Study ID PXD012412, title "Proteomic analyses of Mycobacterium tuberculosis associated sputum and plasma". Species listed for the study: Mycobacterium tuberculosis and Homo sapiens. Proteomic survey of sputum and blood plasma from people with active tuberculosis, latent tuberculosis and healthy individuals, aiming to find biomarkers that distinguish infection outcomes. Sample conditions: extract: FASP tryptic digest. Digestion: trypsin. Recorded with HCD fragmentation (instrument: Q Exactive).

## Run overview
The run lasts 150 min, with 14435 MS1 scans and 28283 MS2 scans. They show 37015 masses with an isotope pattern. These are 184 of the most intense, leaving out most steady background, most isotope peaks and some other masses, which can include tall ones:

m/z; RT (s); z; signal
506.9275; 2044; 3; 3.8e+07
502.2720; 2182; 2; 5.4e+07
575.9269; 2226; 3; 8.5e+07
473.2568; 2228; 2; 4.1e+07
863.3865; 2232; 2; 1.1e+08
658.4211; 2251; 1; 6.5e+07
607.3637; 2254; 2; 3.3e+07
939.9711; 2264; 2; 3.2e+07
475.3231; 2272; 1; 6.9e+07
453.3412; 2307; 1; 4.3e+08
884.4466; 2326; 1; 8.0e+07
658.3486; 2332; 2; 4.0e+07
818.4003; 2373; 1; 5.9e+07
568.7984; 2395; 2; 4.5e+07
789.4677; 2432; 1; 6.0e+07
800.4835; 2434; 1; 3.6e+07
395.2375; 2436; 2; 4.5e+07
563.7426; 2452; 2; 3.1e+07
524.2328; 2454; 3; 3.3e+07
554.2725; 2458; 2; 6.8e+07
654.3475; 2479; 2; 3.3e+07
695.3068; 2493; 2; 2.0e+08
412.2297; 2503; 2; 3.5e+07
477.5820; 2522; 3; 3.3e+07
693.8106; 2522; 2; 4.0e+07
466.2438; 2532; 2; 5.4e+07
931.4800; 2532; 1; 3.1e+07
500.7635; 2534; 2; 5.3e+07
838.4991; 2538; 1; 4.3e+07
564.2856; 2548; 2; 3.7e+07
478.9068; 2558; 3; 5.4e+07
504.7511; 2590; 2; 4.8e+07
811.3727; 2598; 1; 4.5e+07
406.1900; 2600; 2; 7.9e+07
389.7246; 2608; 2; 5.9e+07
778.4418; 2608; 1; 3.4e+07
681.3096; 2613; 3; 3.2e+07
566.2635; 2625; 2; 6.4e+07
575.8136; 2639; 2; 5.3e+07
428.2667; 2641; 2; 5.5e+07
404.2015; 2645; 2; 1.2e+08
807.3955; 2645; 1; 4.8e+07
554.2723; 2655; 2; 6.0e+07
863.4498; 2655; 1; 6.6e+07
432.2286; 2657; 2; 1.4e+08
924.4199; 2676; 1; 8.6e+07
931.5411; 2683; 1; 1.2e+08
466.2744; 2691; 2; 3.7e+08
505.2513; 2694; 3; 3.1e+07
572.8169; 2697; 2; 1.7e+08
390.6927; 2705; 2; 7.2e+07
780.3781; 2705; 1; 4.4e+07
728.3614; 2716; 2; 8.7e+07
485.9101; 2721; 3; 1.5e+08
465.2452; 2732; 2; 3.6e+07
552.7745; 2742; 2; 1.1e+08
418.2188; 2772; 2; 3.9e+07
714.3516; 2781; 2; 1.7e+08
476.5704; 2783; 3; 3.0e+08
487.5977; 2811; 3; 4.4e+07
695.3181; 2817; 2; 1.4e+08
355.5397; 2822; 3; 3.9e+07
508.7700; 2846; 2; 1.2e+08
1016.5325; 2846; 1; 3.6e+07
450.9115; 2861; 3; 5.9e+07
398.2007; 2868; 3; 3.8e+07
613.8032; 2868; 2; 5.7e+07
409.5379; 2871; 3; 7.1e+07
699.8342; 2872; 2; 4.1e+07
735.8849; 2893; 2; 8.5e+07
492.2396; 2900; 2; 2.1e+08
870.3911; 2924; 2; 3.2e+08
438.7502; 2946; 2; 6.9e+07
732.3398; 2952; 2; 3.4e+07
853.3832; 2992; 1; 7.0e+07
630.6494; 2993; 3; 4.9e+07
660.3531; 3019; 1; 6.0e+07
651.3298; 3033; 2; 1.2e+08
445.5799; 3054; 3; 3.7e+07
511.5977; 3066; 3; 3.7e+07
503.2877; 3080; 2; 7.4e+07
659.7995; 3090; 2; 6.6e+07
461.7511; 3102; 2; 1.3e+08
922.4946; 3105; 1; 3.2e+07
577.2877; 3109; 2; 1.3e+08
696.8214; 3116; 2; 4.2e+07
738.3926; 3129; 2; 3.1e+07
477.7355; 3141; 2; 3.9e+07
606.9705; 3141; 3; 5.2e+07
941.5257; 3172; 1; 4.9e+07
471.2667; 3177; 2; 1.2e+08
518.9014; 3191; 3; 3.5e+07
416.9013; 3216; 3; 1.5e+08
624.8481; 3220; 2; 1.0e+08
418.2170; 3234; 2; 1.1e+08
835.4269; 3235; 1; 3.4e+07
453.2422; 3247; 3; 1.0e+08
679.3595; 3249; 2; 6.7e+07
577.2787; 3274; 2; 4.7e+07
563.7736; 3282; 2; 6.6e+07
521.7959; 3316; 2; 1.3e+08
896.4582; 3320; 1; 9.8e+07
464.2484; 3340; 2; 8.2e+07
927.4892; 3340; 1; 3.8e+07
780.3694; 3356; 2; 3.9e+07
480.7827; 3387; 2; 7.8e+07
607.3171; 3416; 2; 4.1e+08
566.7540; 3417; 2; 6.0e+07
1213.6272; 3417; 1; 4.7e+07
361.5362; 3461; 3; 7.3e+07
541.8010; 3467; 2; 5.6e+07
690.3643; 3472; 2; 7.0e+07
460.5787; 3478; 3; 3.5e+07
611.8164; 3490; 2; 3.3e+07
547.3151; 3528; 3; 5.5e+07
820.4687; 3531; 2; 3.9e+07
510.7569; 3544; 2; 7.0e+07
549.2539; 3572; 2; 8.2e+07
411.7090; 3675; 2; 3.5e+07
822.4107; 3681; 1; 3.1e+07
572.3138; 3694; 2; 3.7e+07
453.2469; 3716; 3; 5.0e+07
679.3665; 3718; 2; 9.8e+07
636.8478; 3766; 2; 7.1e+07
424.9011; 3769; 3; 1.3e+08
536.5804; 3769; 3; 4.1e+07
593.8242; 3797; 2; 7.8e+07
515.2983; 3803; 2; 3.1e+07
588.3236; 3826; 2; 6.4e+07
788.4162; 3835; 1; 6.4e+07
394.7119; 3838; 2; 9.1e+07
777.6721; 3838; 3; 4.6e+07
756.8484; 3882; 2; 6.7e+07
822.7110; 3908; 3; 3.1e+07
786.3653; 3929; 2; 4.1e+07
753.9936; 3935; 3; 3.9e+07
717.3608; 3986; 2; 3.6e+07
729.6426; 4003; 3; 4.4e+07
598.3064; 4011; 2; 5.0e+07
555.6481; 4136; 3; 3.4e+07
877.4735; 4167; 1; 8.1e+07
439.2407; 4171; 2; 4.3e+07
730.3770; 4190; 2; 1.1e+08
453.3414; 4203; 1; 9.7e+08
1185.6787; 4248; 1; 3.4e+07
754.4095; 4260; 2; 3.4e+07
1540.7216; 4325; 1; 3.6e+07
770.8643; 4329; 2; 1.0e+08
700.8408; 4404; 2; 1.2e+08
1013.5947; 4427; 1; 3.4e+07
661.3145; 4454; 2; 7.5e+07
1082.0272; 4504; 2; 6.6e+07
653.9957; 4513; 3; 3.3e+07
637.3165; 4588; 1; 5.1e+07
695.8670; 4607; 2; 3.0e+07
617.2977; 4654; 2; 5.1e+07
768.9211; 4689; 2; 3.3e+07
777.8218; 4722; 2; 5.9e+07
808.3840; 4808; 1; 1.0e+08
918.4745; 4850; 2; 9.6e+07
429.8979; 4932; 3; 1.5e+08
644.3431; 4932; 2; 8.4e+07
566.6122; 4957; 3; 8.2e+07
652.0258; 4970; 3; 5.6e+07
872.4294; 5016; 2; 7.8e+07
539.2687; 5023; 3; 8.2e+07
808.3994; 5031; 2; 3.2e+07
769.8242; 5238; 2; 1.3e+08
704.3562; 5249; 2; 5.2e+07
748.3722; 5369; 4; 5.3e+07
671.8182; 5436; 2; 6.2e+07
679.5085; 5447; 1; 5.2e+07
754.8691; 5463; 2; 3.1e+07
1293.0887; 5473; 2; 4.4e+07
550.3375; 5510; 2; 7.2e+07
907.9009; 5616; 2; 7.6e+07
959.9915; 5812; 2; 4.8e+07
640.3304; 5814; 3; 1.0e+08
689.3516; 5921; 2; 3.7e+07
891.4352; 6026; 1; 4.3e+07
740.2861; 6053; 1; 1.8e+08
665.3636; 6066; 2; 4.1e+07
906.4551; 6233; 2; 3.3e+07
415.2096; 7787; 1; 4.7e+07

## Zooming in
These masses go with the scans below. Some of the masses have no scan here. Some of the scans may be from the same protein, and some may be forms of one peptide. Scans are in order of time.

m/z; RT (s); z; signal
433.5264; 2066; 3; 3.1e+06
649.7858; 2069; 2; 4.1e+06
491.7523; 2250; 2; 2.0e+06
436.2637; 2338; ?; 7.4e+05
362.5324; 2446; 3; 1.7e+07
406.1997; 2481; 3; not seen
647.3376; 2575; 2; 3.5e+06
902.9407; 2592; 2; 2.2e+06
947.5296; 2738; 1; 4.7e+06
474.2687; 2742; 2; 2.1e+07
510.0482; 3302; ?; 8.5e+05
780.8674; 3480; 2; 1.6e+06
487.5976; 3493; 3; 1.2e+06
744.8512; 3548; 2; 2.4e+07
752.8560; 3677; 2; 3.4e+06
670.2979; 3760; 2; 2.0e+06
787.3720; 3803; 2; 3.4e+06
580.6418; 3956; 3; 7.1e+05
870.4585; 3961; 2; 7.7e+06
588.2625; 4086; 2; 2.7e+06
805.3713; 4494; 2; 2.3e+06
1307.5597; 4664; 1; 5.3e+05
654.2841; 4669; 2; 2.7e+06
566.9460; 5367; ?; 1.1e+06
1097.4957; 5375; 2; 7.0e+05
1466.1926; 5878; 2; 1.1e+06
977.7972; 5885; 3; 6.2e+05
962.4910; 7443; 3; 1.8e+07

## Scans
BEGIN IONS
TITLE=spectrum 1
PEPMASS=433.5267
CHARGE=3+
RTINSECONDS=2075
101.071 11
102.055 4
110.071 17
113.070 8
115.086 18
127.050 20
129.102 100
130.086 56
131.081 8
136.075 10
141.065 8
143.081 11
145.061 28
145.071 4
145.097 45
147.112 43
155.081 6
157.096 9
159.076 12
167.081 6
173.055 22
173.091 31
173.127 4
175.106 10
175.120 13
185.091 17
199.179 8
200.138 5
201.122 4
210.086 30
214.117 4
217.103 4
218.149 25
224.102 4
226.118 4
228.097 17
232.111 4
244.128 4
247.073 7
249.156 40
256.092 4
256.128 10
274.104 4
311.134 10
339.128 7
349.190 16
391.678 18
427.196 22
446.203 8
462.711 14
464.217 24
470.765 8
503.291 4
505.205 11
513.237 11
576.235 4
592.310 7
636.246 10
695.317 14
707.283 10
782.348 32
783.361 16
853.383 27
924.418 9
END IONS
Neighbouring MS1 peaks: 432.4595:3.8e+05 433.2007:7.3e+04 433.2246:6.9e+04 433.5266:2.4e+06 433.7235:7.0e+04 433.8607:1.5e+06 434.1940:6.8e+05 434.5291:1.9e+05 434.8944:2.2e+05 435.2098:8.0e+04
Interpreted peaks:
- y1-H2O, 129.102
- y1-NH3, 130.086
- a2, 145.061
- y1, 147.112
- b2, 173.055
- y2-H2O, 200.138
- y2-NH3, 201.122
- y2, 218.149
- y4-NH3++, 224.102
- TAA-H2O internal, 226.118
- TAA internal, 244.128
- b3-H2O, 256.092
- b3, 274.104
- y3, 349.190
- y7++, 391.678
- y8++, 427.196
- y4-H2O, 446.203
- y9++, 462.711
- y4, 464.217
- y10++, 513.237
- y5, 592.310
- y6, 695.317
- y7, 782.348
- y8, 853.383
- y9, 924.418
Assignment: DGTTAASCKDMAK 0.99

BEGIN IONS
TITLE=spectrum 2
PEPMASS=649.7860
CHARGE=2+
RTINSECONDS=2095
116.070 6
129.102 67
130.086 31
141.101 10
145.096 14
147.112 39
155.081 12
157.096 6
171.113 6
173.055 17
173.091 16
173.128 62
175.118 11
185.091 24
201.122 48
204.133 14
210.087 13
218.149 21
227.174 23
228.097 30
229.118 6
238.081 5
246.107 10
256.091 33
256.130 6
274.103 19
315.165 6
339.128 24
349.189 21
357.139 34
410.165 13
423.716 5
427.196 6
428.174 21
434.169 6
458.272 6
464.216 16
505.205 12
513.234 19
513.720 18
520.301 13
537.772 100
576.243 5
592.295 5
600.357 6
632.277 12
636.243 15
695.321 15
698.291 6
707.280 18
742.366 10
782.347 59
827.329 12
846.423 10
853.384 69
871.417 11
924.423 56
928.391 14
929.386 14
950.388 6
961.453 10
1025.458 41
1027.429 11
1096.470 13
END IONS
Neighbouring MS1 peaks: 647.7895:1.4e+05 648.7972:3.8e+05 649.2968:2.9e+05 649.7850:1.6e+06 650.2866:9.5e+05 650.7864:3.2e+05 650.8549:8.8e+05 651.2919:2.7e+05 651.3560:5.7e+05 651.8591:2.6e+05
The same neutral mass as scan 1, in a different charge state and at about the same time. Shared peaks include that scan's y3, y4, y6, y7, y8, y8++, y9 and y10++.
Interpreted peaks:
- y1-H2O, 129.102
- y1-NH3, 130.086
- TA-CO internal, 145.096
- y1, 147.112
- TA-H2O internal, 155.081
- b2, 173.055
- TA internal, 173.091
- y2-NH3, 201.122
- y2, 218.149
- a3, 246.107
- b3-H2O, 256.091
- b3, 274.103
- y3, 349.189
- b4-H2O, 357.139
- y8++, 427.196
- b5-H2O, 428.174
- SCKD internal, 434.169
- y4, 464.216
- y10++, 513.234
- y6, 695.321
- y7, 782.347
- y8, 853.384
- y9, 924.423
- b10, 950.388
- y10, 1025.458
Assignment: DGTTAASCKDMAK 0.99

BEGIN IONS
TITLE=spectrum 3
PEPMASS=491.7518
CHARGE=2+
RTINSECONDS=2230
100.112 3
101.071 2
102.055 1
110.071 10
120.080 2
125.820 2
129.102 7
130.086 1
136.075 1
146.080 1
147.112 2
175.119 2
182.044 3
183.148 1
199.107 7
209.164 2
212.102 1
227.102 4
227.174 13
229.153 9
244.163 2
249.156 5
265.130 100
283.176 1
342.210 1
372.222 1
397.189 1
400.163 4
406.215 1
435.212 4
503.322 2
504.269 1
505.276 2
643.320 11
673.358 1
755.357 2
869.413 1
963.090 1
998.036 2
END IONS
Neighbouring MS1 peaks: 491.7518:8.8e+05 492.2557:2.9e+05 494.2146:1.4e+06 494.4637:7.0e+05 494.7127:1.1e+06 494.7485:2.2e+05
Interpreted peaks: nothing assigned
Assignment: unknown

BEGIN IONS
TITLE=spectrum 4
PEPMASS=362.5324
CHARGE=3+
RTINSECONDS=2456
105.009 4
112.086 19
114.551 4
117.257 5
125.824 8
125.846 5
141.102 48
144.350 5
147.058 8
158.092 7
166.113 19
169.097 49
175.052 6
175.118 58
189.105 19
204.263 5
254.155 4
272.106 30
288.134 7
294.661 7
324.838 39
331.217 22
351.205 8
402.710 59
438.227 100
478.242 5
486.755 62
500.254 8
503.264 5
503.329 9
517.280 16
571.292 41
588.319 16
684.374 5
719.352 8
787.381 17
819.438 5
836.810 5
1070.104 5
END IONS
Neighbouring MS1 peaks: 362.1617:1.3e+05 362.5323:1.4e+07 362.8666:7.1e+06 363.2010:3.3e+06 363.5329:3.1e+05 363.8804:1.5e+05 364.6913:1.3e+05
Interpreted peaks:
- Imm-R-NH3, 112.086
- PA-CO internal, 141.102
- AC-CO internal, 147.058
- y1-NH3, 158.092
- y2++, 166.113
- PA internal, 169.097
- AC internal, 175.052
- y1, 175.118
- PAC internal, 272.106
- ACI internal, 288.134
- y5++, 294.661
- y9+++, 324.838
- y2, 331.217
- y6++, 351.205
- y7++, 402.710
- y8++, 438.227
- y9-NH3++, 478.242
- y9++, 486.755
- y4-NH3, 500.254
- y4, 517.280
- y5-NH3, 571.292
- y5, 588.319
- y6-NH3, 684.374
- y7-NH3, 787.381
Assignment: IPACIAGERR 0.99

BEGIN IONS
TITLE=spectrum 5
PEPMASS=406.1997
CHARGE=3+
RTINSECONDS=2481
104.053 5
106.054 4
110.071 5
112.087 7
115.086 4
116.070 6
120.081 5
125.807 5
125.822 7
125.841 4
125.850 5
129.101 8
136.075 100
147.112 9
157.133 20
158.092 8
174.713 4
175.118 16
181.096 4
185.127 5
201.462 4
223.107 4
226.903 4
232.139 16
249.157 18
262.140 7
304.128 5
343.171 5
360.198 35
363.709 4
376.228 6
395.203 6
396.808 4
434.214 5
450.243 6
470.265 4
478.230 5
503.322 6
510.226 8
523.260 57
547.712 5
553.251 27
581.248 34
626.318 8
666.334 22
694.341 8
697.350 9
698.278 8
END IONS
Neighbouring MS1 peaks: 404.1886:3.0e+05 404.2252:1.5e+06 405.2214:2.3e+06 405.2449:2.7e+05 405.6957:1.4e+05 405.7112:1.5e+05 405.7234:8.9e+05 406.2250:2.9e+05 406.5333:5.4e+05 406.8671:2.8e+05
Interpreted peaks:
- Imm-R-NH3, 112.087
- Imm-Y, 136.075
- y1-NH3, 158.092
- y1, 175.118
- y2, 232.139
- y3-NH3, 343.171
- y3, 360.198
- y4, 523.260
- a5, 553.251
- b5, 581.248
Assignment: RYGTCIYQGR 0.99

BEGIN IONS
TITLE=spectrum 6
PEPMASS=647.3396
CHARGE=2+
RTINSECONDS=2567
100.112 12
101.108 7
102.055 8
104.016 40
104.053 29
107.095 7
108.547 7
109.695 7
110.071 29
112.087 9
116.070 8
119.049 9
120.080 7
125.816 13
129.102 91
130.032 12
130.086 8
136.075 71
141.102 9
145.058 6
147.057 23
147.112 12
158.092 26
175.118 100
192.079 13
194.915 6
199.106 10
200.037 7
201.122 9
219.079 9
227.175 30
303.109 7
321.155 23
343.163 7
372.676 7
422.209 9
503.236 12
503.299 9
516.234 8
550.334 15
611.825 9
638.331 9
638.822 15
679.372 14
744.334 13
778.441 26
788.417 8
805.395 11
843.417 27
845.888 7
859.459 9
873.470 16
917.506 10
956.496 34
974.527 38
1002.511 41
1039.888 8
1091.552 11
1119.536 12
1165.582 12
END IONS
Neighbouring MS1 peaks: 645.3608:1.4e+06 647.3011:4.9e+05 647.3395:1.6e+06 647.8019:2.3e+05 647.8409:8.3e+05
Interpreted peaks:
- Imm-E, 102.055
- Imm-R-NH3, 112.087
- Imm-Y, 136.075
- a1, 147.057
- y1-NH3, 158.092
- y1, 175.118
- b2, 303.109
- y2-NH3, 321.155
- b6++, 372.676
- b7++, 422.209
- b4, 516.234
- y4, 550.334
- prec-H2O++, 638.331
- prec-NH3++, 638.822
- y5, 679.372
- b6, 744.334
- y6, 778.441
- b7, 843.417
- y7-NH3, 917.506
- b8, 956.496
- y8-NH3, 974.527
Assignment: C[Propionamide]QGRVEVLYR 0.70

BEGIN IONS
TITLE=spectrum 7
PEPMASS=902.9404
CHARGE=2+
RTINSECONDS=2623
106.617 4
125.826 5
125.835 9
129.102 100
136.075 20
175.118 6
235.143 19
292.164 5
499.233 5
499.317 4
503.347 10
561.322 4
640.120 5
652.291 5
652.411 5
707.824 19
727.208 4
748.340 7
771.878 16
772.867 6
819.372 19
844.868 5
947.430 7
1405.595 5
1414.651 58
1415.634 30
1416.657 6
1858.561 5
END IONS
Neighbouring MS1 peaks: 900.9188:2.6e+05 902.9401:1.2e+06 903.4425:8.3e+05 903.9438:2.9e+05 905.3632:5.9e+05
Interpreted peaks:
- Imm-Y, 136.075
- y1, 175.118
- a2, 235.143
- YK internal, 292.164
- y13++, 707.824
- y14++, 771.878
- y7, 819.372
- y8, 947.430
- y13, 1414.651
Assignment: VYKPCGPIQPATC[Propionamide]NSR 0.35

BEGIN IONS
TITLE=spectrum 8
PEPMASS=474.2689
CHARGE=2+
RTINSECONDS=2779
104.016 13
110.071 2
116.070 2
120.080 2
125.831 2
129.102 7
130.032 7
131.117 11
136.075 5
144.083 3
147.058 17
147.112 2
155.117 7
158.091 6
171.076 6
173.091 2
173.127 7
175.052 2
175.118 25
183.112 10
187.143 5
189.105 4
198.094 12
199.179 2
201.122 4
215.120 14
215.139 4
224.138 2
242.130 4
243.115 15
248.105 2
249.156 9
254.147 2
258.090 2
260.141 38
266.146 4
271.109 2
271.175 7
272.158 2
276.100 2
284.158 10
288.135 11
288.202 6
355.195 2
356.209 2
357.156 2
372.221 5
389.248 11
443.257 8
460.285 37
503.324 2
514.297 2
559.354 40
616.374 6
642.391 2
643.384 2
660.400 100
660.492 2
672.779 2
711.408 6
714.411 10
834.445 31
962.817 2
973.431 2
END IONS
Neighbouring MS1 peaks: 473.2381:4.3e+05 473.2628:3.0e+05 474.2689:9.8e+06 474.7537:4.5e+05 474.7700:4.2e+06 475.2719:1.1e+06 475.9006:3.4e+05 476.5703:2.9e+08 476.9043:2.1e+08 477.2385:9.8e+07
Interpreted peaks:
- y1-NH3, 158.091
- a2, 173.127
- y1, 175.118
- b2-H2O, 183.112
- b2, 201.122
- b3-H2O, 254.147
- CTA-H2O internal, 258.090
- y2-NH3, 271.175
- b3, 272.158
- CTA internal, 276.100
- AIC internal, 288.135
- y2, 288.202
- y4-NH3, 443.257
- y4, 460.285
- y8, 834.445
Assignment: ISAICTALR 0.95

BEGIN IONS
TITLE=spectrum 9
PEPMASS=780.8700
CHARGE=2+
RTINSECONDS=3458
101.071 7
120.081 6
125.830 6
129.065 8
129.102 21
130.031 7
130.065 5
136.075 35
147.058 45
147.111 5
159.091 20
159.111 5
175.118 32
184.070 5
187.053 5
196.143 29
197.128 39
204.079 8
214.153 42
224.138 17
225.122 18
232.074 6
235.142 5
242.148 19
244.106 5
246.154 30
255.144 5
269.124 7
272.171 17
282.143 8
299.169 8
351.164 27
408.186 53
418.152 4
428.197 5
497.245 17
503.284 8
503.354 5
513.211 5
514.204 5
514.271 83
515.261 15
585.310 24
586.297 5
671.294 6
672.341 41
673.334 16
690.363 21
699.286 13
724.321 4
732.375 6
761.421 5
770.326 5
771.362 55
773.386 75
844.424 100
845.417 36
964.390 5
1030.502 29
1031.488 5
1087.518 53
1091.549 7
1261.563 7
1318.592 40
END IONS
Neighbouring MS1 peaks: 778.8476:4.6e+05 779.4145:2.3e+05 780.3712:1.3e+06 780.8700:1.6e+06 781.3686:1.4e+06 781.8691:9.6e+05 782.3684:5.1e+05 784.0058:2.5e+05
Interpreted peaks:
- a1, 101.071
- Imm-W, 159.091
- y1, 175.118
- a2, 214.153
- b2-H2O, 224.138
- b2-NH3, 225.122
- b2, 242.148
- y2, 246.154
- PGN internal, 269.124
- b3-NH3, 282.143
- b3, 299.169
- CGWA internal, 418.152
- y5-NH3, 497.245
- y5, 514.271
- y6, 585.310
- b7-NH3, 699.286
- y8, 845.417
Assignment: QLGCGWAM[Oxidation]LAPGNAR 0.99

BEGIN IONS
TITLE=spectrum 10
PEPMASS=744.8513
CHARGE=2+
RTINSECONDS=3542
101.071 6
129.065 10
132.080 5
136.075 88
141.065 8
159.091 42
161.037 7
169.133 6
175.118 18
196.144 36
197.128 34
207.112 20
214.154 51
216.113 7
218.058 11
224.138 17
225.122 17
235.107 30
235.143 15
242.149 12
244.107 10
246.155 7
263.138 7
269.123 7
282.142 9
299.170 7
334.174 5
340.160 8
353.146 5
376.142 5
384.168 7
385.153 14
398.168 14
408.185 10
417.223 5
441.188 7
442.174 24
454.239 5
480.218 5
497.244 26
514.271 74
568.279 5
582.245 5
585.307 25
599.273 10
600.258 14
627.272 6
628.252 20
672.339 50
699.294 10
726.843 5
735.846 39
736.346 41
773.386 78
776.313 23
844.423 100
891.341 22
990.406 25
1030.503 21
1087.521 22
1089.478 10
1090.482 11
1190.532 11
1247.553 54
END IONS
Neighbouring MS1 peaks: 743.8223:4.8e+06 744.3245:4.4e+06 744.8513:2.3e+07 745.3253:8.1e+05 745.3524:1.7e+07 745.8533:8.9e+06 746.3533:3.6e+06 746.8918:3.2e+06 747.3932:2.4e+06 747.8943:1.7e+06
Interpreted peaks:
- a1, 101.071
- Imm-W, 159.091
- GC internal, 161.037
- y1, 175.118
- a2, 214.154
- GW-CO internal, 216.113
- GCG internal, 218.058
- b2-H2O, 224.138
- b2-NH3, 225.122
- b2, 242.149
- GW internal, 244.107
- y2, 246.155
- PGN internal, 269.123
- b3-NH3, 282.142
- b3, 299.170
- APGN internal, 340.160
- b4-H2O, 384.168
- b4-NH3, 385.153
- y4, 417.223
- b5-H2O, 441.188
- b5-NH3, 442.174
- y5-NH3, 497.244
- y5, 514.271
- y6-NH3, 568.279
- y6, 585.307
- b6-H2O, 627.272
- b6-NH3, 628.252
- y7, 672.339
- b7-NH3, 699.294
- prec-H2O++, 735.846
- prec-H2O++ isotope, 736.346
- y8, 773.386
- y9, 844.423
- y10, 1030.503
- y11, 1087.521
- y12, 1190.532
- y13, 1247.553
Assignment: QLGCGWATSAPGNAR 0.99

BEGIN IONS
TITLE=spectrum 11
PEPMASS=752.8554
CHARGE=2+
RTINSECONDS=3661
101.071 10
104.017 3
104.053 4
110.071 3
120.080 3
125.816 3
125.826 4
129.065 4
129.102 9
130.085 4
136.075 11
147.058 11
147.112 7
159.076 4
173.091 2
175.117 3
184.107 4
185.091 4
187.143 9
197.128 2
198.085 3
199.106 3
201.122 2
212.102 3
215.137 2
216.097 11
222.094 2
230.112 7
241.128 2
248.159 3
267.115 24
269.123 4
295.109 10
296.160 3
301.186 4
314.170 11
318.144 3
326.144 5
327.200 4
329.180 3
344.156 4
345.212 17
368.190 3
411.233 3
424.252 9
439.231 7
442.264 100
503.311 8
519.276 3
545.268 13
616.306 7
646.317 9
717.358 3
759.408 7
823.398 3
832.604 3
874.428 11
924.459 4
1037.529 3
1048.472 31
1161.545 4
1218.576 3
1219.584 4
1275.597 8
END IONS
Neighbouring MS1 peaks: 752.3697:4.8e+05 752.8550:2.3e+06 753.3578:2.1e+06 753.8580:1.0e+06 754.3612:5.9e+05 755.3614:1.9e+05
Interpreted peaks:
- a2, 101.071
- b2, 129.065
- y1-H2O, 129.102
- y1-NH3, 130.085
- y1, 147.112
- TG internal, 159.076
- AT internal, 173.091
- LT-CO internal, 187.143
- LT-H2O internal, 197.128
- TGG-H2O internal, 198.085
- PT internal, 199.106
- b3-H2O, 212.102
- LT internal, 215.137
- TGG internal, 216.097
- b3, 230.112
- y2, 248.159
- b4-H2O, 269.123
- PPT internal, 296.160
- LTC internal, 318.144
- b5-H2O, 326.144
- y3-H2O, 327.200
- TGGL internal, 329.180
- b5, 344.156
- y3, 345.212
- y4-H2O, 424.252
- b6-H2O, 439.231
- y4, 442.264
- y5, 545.268
- y6, 646.317
- y7, 759.408
- y8, 874.428
- y9, 1048.472
- y10, 1161.545
- y11, 1218.576
- y11 isotope, 1219.584
- y12, 1275.597
Assignment: GATGGLC[Propionamide]DLTCPPTK 0.90

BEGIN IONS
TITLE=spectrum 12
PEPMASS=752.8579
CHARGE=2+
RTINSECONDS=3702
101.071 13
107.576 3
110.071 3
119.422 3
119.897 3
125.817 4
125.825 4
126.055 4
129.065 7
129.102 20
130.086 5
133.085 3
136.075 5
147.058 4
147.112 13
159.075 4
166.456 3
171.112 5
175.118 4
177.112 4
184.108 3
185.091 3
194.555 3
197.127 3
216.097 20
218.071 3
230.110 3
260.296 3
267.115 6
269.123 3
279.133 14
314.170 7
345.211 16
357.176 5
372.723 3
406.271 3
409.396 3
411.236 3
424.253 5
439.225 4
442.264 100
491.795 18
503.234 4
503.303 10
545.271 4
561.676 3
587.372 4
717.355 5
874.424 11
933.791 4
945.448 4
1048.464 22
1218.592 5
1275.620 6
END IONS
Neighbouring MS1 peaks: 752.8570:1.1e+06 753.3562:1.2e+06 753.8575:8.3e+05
The same precursor as scan 11. The peaks in common include scan 11's y1, y3, y4, y5, y8, y9, y11 and y12.
Interpreted peaks:
- a2, 101.071
- b2, 129.065
- y1-H2O, 129.102
- y1-NH3, 130.086
- y1, 147.112
- TG internal, 159.075
- GL internal, 171.112
- TGG internal, 216.097
- b3, 230.110
- b4-H2O, 269.123
- y3, 345.211
- y4-H2O, 424.253
- b6-H2O, 439.225
- y4, 442.264
- y5, 545.271
- y8, 874.424
- y9, 1048.464
- y11, 1218.592
- y12, 1275.620
Assignment: GATGGLC[Propionamide]DLTCPPTK 0.70

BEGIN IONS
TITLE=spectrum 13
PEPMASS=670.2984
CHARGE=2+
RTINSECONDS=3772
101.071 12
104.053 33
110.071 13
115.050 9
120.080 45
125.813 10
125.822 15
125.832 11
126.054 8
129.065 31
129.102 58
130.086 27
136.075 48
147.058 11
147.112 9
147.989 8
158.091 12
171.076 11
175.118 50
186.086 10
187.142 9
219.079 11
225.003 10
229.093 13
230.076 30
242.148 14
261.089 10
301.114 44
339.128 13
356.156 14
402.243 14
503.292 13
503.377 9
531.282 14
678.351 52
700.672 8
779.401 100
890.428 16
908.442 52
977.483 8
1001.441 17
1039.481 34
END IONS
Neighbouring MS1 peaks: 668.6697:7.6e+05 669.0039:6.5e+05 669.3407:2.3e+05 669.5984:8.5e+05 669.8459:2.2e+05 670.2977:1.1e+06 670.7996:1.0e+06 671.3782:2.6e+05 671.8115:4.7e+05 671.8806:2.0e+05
Interpreted peaks:
- a2, 101.071
- Imm-M, 104.053
- GG internal, 115.050
- Imm-F, 120.080
- b2, 129.065
- a3, 158.091
- y1, 175.118
- b3, 186.086
- GGD internal, 230.076
- ME internal, 261.089
- b4, 301.114
- y3, 402.243
- y4, 531.282
- y5, 678.351
- y6, 779.401
- y7-H2O, 890.428
- y7, 908.442
- y8, 1039.481
Assignment: AGGDMETFENIR 0.99

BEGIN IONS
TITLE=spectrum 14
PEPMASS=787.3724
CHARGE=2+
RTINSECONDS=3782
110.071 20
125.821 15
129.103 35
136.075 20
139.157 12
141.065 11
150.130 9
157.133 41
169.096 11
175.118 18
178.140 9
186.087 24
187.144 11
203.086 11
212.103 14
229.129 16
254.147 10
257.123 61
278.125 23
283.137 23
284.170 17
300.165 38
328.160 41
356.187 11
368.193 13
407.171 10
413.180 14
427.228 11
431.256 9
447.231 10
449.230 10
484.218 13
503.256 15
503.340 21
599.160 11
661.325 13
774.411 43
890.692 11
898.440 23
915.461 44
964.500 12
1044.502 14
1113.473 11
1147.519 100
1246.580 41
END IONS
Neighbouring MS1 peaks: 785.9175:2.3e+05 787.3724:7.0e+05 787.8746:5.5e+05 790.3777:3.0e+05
Interpreted peaks:
- y1, 175.118
- AGG internal, 186.087
- VC internal, 203.086
- a4, 229.129
- b4, 257.123
- y2, 278.125
- a5, 300.165
- b5, 328.160
- y3, 407.171
- b6, 427.228
- y8-H2O++, 449.230
- y8-NH3, 898.440
- y8, 915.461
- y9, 1044.502
- y10, 1147.519
- y11, 1246.580
Assignment: AAGGAVCEQPLGLECR 0.99

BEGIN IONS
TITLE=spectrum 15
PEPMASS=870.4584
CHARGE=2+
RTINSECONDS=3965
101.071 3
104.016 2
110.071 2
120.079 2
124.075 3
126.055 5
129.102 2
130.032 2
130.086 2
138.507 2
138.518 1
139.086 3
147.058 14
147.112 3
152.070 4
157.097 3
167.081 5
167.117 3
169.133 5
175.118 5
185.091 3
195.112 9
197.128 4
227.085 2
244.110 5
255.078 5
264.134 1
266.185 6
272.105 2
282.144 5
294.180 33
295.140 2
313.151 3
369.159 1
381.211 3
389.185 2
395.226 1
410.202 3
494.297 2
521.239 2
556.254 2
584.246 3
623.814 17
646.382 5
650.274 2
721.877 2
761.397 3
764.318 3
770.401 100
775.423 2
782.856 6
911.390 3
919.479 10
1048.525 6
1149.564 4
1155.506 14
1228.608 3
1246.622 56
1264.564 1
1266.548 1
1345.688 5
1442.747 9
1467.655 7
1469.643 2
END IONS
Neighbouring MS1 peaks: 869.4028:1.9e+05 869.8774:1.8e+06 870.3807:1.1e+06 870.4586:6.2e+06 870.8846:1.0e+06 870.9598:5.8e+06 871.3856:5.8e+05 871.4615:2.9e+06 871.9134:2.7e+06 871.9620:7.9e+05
Interpreted peaks:
- SP-CO internal, 157.097
- SP-H2O internal, 167.081
- PP-CO internal, 167.117
- PV-CO internal, 169.133
- y1, 175.118
- SP internal, 185.091
- PP internal, 195.112
- PV internal, 197.128
- SPP-H2O internal, 264.134
- SPP internal, 282.144
- PPV internal, 294.180
- SPPV internal, 381.211
- b4, 395.226
- b5, 494.297
- y12++, 623.814
- y6, 646.382
- y14++, 721.877
- y15-H2O++, 761.397
- y15++, 770.401
- y7, 775.423
- y9, 919.479
- y10, 1048.525
- y11, 1149.564
- y12-H2O, 1228.608
- y12, 1246.622
- y13, 1345.688
- y14, 1442.747
Assignment: ISPPVPTEGSESSLALR 0.99

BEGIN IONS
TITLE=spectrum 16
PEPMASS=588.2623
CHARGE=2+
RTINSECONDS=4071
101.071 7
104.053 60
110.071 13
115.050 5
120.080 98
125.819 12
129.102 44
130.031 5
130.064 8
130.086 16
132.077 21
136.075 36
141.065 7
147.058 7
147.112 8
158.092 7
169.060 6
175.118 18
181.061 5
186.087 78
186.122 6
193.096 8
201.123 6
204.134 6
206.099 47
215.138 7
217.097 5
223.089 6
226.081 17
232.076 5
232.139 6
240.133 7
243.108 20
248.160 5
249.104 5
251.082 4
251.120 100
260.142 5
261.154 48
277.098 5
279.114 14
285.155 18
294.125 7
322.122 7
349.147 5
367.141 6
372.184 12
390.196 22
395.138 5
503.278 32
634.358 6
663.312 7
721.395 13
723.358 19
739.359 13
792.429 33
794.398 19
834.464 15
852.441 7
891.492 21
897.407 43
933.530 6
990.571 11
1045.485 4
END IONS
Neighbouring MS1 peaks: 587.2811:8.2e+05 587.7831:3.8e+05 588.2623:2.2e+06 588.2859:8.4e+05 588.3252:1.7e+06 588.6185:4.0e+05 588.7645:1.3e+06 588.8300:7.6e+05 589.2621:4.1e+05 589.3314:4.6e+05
Interpreted peaks:
- Imm-M, 104.053
- GG internal, 115.050
- Imm-F, 120.080
- y1-H2O, 129.102
- y1-NH3, 130.086
- Imm-Y, 136.075
- y1, 147.112
- y2-H2O, 186.122
- y2, 204.134
- FC-CO internal, 223.089
- FC internal, 251.082
- a2, 251.120
- y3, 261.154
- b2, 279.114
- FCA internal, 322.122
- y4-H2O, 372.184
- y4, 390.196
- CAGY internal, 395.138
- y5, 503.278
- y7, 723.358
- y8, 794.398
- y9, 897.407
Assignment: MFCAGYLEGGK 0.99

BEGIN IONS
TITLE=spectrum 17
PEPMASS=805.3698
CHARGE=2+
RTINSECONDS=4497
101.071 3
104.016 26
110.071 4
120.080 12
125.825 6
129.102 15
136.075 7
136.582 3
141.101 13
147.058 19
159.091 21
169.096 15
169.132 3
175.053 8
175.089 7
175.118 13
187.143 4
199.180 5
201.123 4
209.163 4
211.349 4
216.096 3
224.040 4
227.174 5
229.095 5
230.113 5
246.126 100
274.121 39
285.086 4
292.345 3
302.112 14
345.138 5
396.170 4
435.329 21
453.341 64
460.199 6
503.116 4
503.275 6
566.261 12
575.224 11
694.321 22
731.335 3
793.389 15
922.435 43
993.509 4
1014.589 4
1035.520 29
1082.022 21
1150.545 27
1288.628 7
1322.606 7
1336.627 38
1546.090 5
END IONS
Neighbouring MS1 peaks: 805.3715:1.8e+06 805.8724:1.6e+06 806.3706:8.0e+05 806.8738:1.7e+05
Interpreted peaks:
- Imm-Q, 101.071
- Imm-Y, 136.075
- a1, 147.058
- Imm-W, 159.091
- y1, 175.118
- a2, 246.126
- b2, 274.121
- WD internal, 302.112
- b3, 460.199
- y4, 566.261
- b4, 575.224
- y5, 694.321
- y6, 793.389
- y7, 922.435
- y8, 1035.520
- y9, 1150.545
- y10, 1336.627
Assignment: C[Propionamide]VWDIEVQNNYR 0.75

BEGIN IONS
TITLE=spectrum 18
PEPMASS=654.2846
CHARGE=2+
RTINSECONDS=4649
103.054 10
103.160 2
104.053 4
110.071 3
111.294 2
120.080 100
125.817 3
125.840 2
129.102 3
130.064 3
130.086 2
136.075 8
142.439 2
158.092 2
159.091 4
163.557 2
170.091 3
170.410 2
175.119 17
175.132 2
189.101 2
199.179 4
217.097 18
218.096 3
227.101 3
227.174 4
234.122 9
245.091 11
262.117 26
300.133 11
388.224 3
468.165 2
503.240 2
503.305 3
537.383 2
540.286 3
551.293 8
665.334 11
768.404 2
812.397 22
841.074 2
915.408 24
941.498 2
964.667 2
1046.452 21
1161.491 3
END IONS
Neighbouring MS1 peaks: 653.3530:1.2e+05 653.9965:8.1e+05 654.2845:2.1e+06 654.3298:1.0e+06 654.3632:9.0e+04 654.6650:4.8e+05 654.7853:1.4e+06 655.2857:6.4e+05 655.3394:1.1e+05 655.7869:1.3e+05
Interpreted peaks:
- Imm-M, 104.053
- Imm-F, 120.080
- Imm-Y, 136.075
- y1-NH3, 158.092
- y1, 175.119
- a2, 234.122
- b2-NH3, 245.091
- b2, 262.117
- y3, 388.224
- y4, 551.293
- y5, 665.334
- y6, 812.397
- y7, 915.408
- y8, 1046.452
Assignment: FNMCFNYNVR 0.99

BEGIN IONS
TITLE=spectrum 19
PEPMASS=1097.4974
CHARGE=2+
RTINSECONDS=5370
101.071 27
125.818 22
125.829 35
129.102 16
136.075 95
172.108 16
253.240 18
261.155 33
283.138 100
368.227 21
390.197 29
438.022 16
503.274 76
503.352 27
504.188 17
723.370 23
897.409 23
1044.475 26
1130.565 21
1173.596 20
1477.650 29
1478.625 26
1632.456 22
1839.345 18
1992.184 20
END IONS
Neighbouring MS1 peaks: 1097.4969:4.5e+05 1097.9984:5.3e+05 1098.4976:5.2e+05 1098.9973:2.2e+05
Compared with scan 16, the neutral mass is about 1018.47 Da heavier. The peaks in common include scan 16's y3, y4, y5, y7 and y9.
Interpreted peaks:
- Imm-Q, 101.071
- y1-H2O, 129.102
- Imm-Y, 136.075
- y3, 261.155
- PGQ internal, 283.138
- y4, 390.197
- y5, 503.274
- y7, 723.370
- y9, 897.409
- y10, 1044.475
- y14, 1477.650
Assignment: SAYPGQITSNMFCAGYLEGGK 0.90

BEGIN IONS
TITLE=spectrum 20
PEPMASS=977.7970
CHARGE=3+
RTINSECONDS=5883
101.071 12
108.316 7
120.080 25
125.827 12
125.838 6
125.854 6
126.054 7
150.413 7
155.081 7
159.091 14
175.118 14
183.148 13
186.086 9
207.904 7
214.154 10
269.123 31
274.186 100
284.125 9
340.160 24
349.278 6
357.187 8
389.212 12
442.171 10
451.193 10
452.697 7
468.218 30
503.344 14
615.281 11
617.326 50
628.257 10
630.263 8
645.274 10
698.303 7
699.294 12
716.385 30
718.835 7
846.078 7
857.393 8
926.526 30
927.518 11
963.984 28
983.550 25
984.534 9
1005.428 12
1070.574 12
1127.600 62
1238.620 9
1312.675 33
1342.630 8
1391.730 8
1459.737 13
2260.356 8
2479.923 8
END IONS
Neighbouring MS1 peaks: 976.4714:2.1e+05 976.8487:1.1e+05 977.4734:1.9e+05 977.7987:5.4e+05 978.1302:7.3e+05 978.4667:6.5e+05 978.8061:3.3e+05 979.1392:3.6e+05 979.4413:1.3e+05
Interpreted peaks:
- a1, 101.071
- Imm-F, 120.080
- PG internal, 155.081
- Imm-W, 159.091
- y1, 175.118
- NA internal, 186.086
- a2, 214.154
- PGN internal, 269.123
- y2, 274.186
- APGN internal, 340.160
- y3, 389.212
- b5-NH3, 442.171
- PGNAQ internal, 468.218
- PGNAQF internal, 615.281
- y5, 617.326
- b6-NH3, 628.257
- b6, 645.274
- b7-H2O, 698.303
- b7-NH3, 699.294
- y6, 716.385
- y8, 926.526
- y19++, 963.984
- y9, 983.550
- b10, 1005.428
- y10, 1070.574
- y11, 1127.600
- y12-NH3, 1238.620
- y13, 1312.675
- y14, 1459.737
Assignment: QLGCGWAMSAPGNAQFGQGSGPIVLDDVR 0.90

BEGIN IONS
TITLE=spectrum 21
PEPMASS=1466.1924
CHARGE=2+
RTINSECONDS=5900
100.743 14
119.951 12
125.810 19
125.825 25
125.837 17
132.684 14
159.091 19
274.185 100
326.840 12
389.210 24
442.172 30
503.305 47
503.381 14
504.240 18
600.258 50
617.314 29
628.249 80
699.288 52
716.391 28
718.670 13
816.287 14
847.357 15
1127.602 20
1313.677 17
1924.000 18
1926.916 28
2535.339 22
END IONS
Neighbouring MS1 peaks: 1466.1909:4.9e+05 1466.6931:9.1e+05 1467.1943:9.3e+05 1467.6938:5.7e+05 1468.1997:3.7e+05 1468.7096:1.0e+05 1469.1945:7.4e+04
The same neutral mass as scan 20, at another charge and at about the same time. Recurring here: that scan's y2, y3, y6 and y11.
Interpreted peaks:
- Imm-W, 159.091
- y2, 274.185
- y3, 389.210
- b5-NH3, 442.172
- y4, 504.240
- b6-NH3, 628.249
- b7-NH3, 699.288
- y6, 716.391
- b8, 847.357
- y11, 1127.602
Assignment: QLGCGWAMSAPGNAQFGQGSGPIVLDDVR 0.90

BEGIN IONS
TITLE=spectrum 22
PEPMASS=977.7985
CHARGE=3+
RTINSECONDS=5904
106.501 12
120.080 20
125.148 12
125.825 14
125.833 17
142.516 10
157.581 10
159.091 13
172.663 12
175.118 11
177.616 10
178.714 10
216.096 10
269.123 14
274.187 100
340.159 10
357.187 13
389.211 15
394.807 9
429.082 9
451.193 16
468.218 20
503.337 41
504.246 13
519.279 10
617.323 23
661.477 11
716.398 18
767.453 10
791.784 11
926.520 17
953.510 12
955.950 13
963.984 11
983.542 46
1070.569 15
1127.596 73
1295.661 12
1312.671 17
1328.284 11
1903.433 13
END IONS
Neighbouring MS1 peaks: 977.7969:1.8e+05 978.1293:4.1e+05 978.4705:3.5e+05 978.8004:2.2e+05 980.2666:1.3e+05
Same neutral mass as scan 21, in a different charge state and at about the same time. Recurring here: scan 21's y2, y3, y4, y6 and y11.
Interpreted peaks:
- Imm-F, 120.080
- Imm-W, 159.091
- y1, 175.118
- PGN internal, 269.123
- y2, 274.187
- APGN internal, 340.159
- y3, 389.211
- PGNAQ internal, 468.218
- y4, 504.246
- y5, 617.323
- y6, 716.398
- y8, 926.520
- y19++, 963.984
- y9, 983.542
- y10, 1070.569
- y11, 1127.596
- y13-NH3, 1295.661
- y13, 1312.671
Assignment: QLGCGWAMSAPGNAQFGQGSGPIVLDDVR 0.90

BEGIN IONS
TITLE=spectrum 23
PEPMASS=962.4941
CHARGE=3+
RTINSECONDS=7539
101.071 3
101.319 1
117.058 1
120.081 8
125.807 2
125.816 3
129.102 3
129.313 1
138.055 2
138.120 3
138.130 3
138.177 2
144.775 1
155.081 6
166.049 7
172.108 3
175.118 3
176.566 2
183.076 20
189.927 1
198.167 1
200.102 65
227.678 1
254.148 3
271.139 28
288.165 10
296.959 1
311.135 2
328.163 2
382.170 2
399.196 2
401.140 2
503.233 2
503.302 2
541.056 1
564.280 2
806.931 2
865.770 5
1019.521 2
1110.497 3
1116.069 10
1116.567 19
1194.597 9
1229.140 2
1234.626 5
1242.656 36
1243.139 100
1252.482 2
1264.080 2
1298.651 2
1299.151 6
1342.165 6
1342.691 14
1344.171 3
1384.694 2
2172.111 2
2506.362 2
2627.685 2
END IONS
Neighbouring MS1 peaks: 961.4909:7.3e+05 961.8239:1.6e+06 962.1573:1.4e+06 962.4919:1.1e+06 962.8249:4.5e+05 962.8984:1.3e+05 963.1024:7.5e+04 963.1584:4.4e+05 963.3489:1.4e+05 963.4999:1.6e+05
Interpreted peaks: nothing assigned
Assignment: no peptide assigned

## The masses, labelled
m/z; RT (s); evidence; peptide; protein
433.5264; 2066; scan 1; DGTTAASCKDMAK; MUC5B
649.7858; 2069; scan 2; DGTTAASCKDMAK; MUC5B
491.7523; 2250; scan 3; no label; -
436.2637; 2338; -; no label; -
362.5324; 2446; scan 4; IPACIAGERR; DEFA3 (or a close relative)
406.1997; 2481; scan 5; RYGTCIYQGR; DEFA3 (or a close relative)
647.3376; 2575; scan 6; C[Propionamide]QGRVEVLYR (uncertain); DMBT1, if the peptide is right
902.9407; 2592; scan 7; VYKPCGPIQPATC[Propionamide]NSR (only a guess); MUC5B, if the peptide is right
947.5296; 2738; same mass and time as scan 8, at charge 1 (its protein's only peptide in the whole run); ISAICTALR; Uncharacterized protein (A0A654U0L7) (rests on one peptide)
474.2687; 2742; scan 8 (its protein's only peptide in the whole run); ISAICTALR; Uncharacterized protein (A0A654U0L7) (rests on one peptide)
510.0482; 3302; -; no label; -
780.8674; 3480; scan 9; QLGCGWAM[Oxidation]LAPGNAR; DMBT1
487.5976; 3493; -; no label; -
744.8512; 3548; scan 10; QLGCGWATSAPGNAR; DMBT1
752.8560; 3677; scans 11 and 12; GATGGLC[Propionamide]DLTCPPTK; MUC5B
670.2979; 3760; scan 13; AGGDMETFENIR; MUC5B
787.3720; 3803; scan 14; AAGGAVCEQPLGLECR; MUC5B
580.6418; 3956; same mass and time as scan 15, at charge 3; ISPPVPTEGSESSLALR; DMBT1
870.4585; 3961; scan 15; ISPPVPTEGSESSLALR; DMBT1
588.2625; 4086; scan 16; MFCAGYLEGGK; PRSS1 of Bos taurus, a contaminant
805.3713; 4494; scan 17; C[Propionamide]VWDIEVQNNYR (uncertain); DMBT1, if the peptide is right
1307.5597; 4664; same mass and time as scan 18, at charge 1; FNMCFNYNVR; MUC5B
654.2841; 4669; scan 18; FNMCFNYNVR; MUC5B
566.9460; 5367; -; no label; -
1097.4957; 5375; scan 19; SAYPGQITSNMFCAGYLEGGK; PRSS1 of Bos taurus, a contaminant
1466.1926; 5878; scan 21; QLGCGWAMSAPGNAQFGQGSGPIVLDDVR; DMBT1
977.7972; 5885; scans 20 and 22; QLGCGWAMSAPGNAQFGQGSGPIVLDDVR; DMBT1
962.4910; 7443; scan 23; no label; -

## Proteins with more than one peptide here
- Scans 1, 2, 11, 13, 14 and 18: 5 peptides of Mucin-5B (MUC5B, Q9HC84). These scans cover residues 1804-1815, 1866-1875, 2346-2361, 5236-5248 and 5349-5363 of its 5762 residues. Scans 7 and 12 may belong here too.
- Scans 4 and 5: 2 peptides of Neutrophil defensin 3 (DEFA3, P59666). These scans cover residues 70-88 of its 94 residues. Each could also come from a close relative.
- Scans 9, 10, 15, 20, 21 and 22: 4 peptides of Scavenger receptor cysteine-rich domain-containing protein DMBT1 (DMBT1, Q9UGM3). These scans cover residues 219-235, 274-302, 403-417 and 534-548 of its 2413 residues. Scans 6 and 17 may belong here too.
- Scans 16 and 19: 2 peptides of Serine protease 1 (PRSS1, P00760, Bos taurus), a common contaminant. These scans cover residues 173-193 of its 246 residues.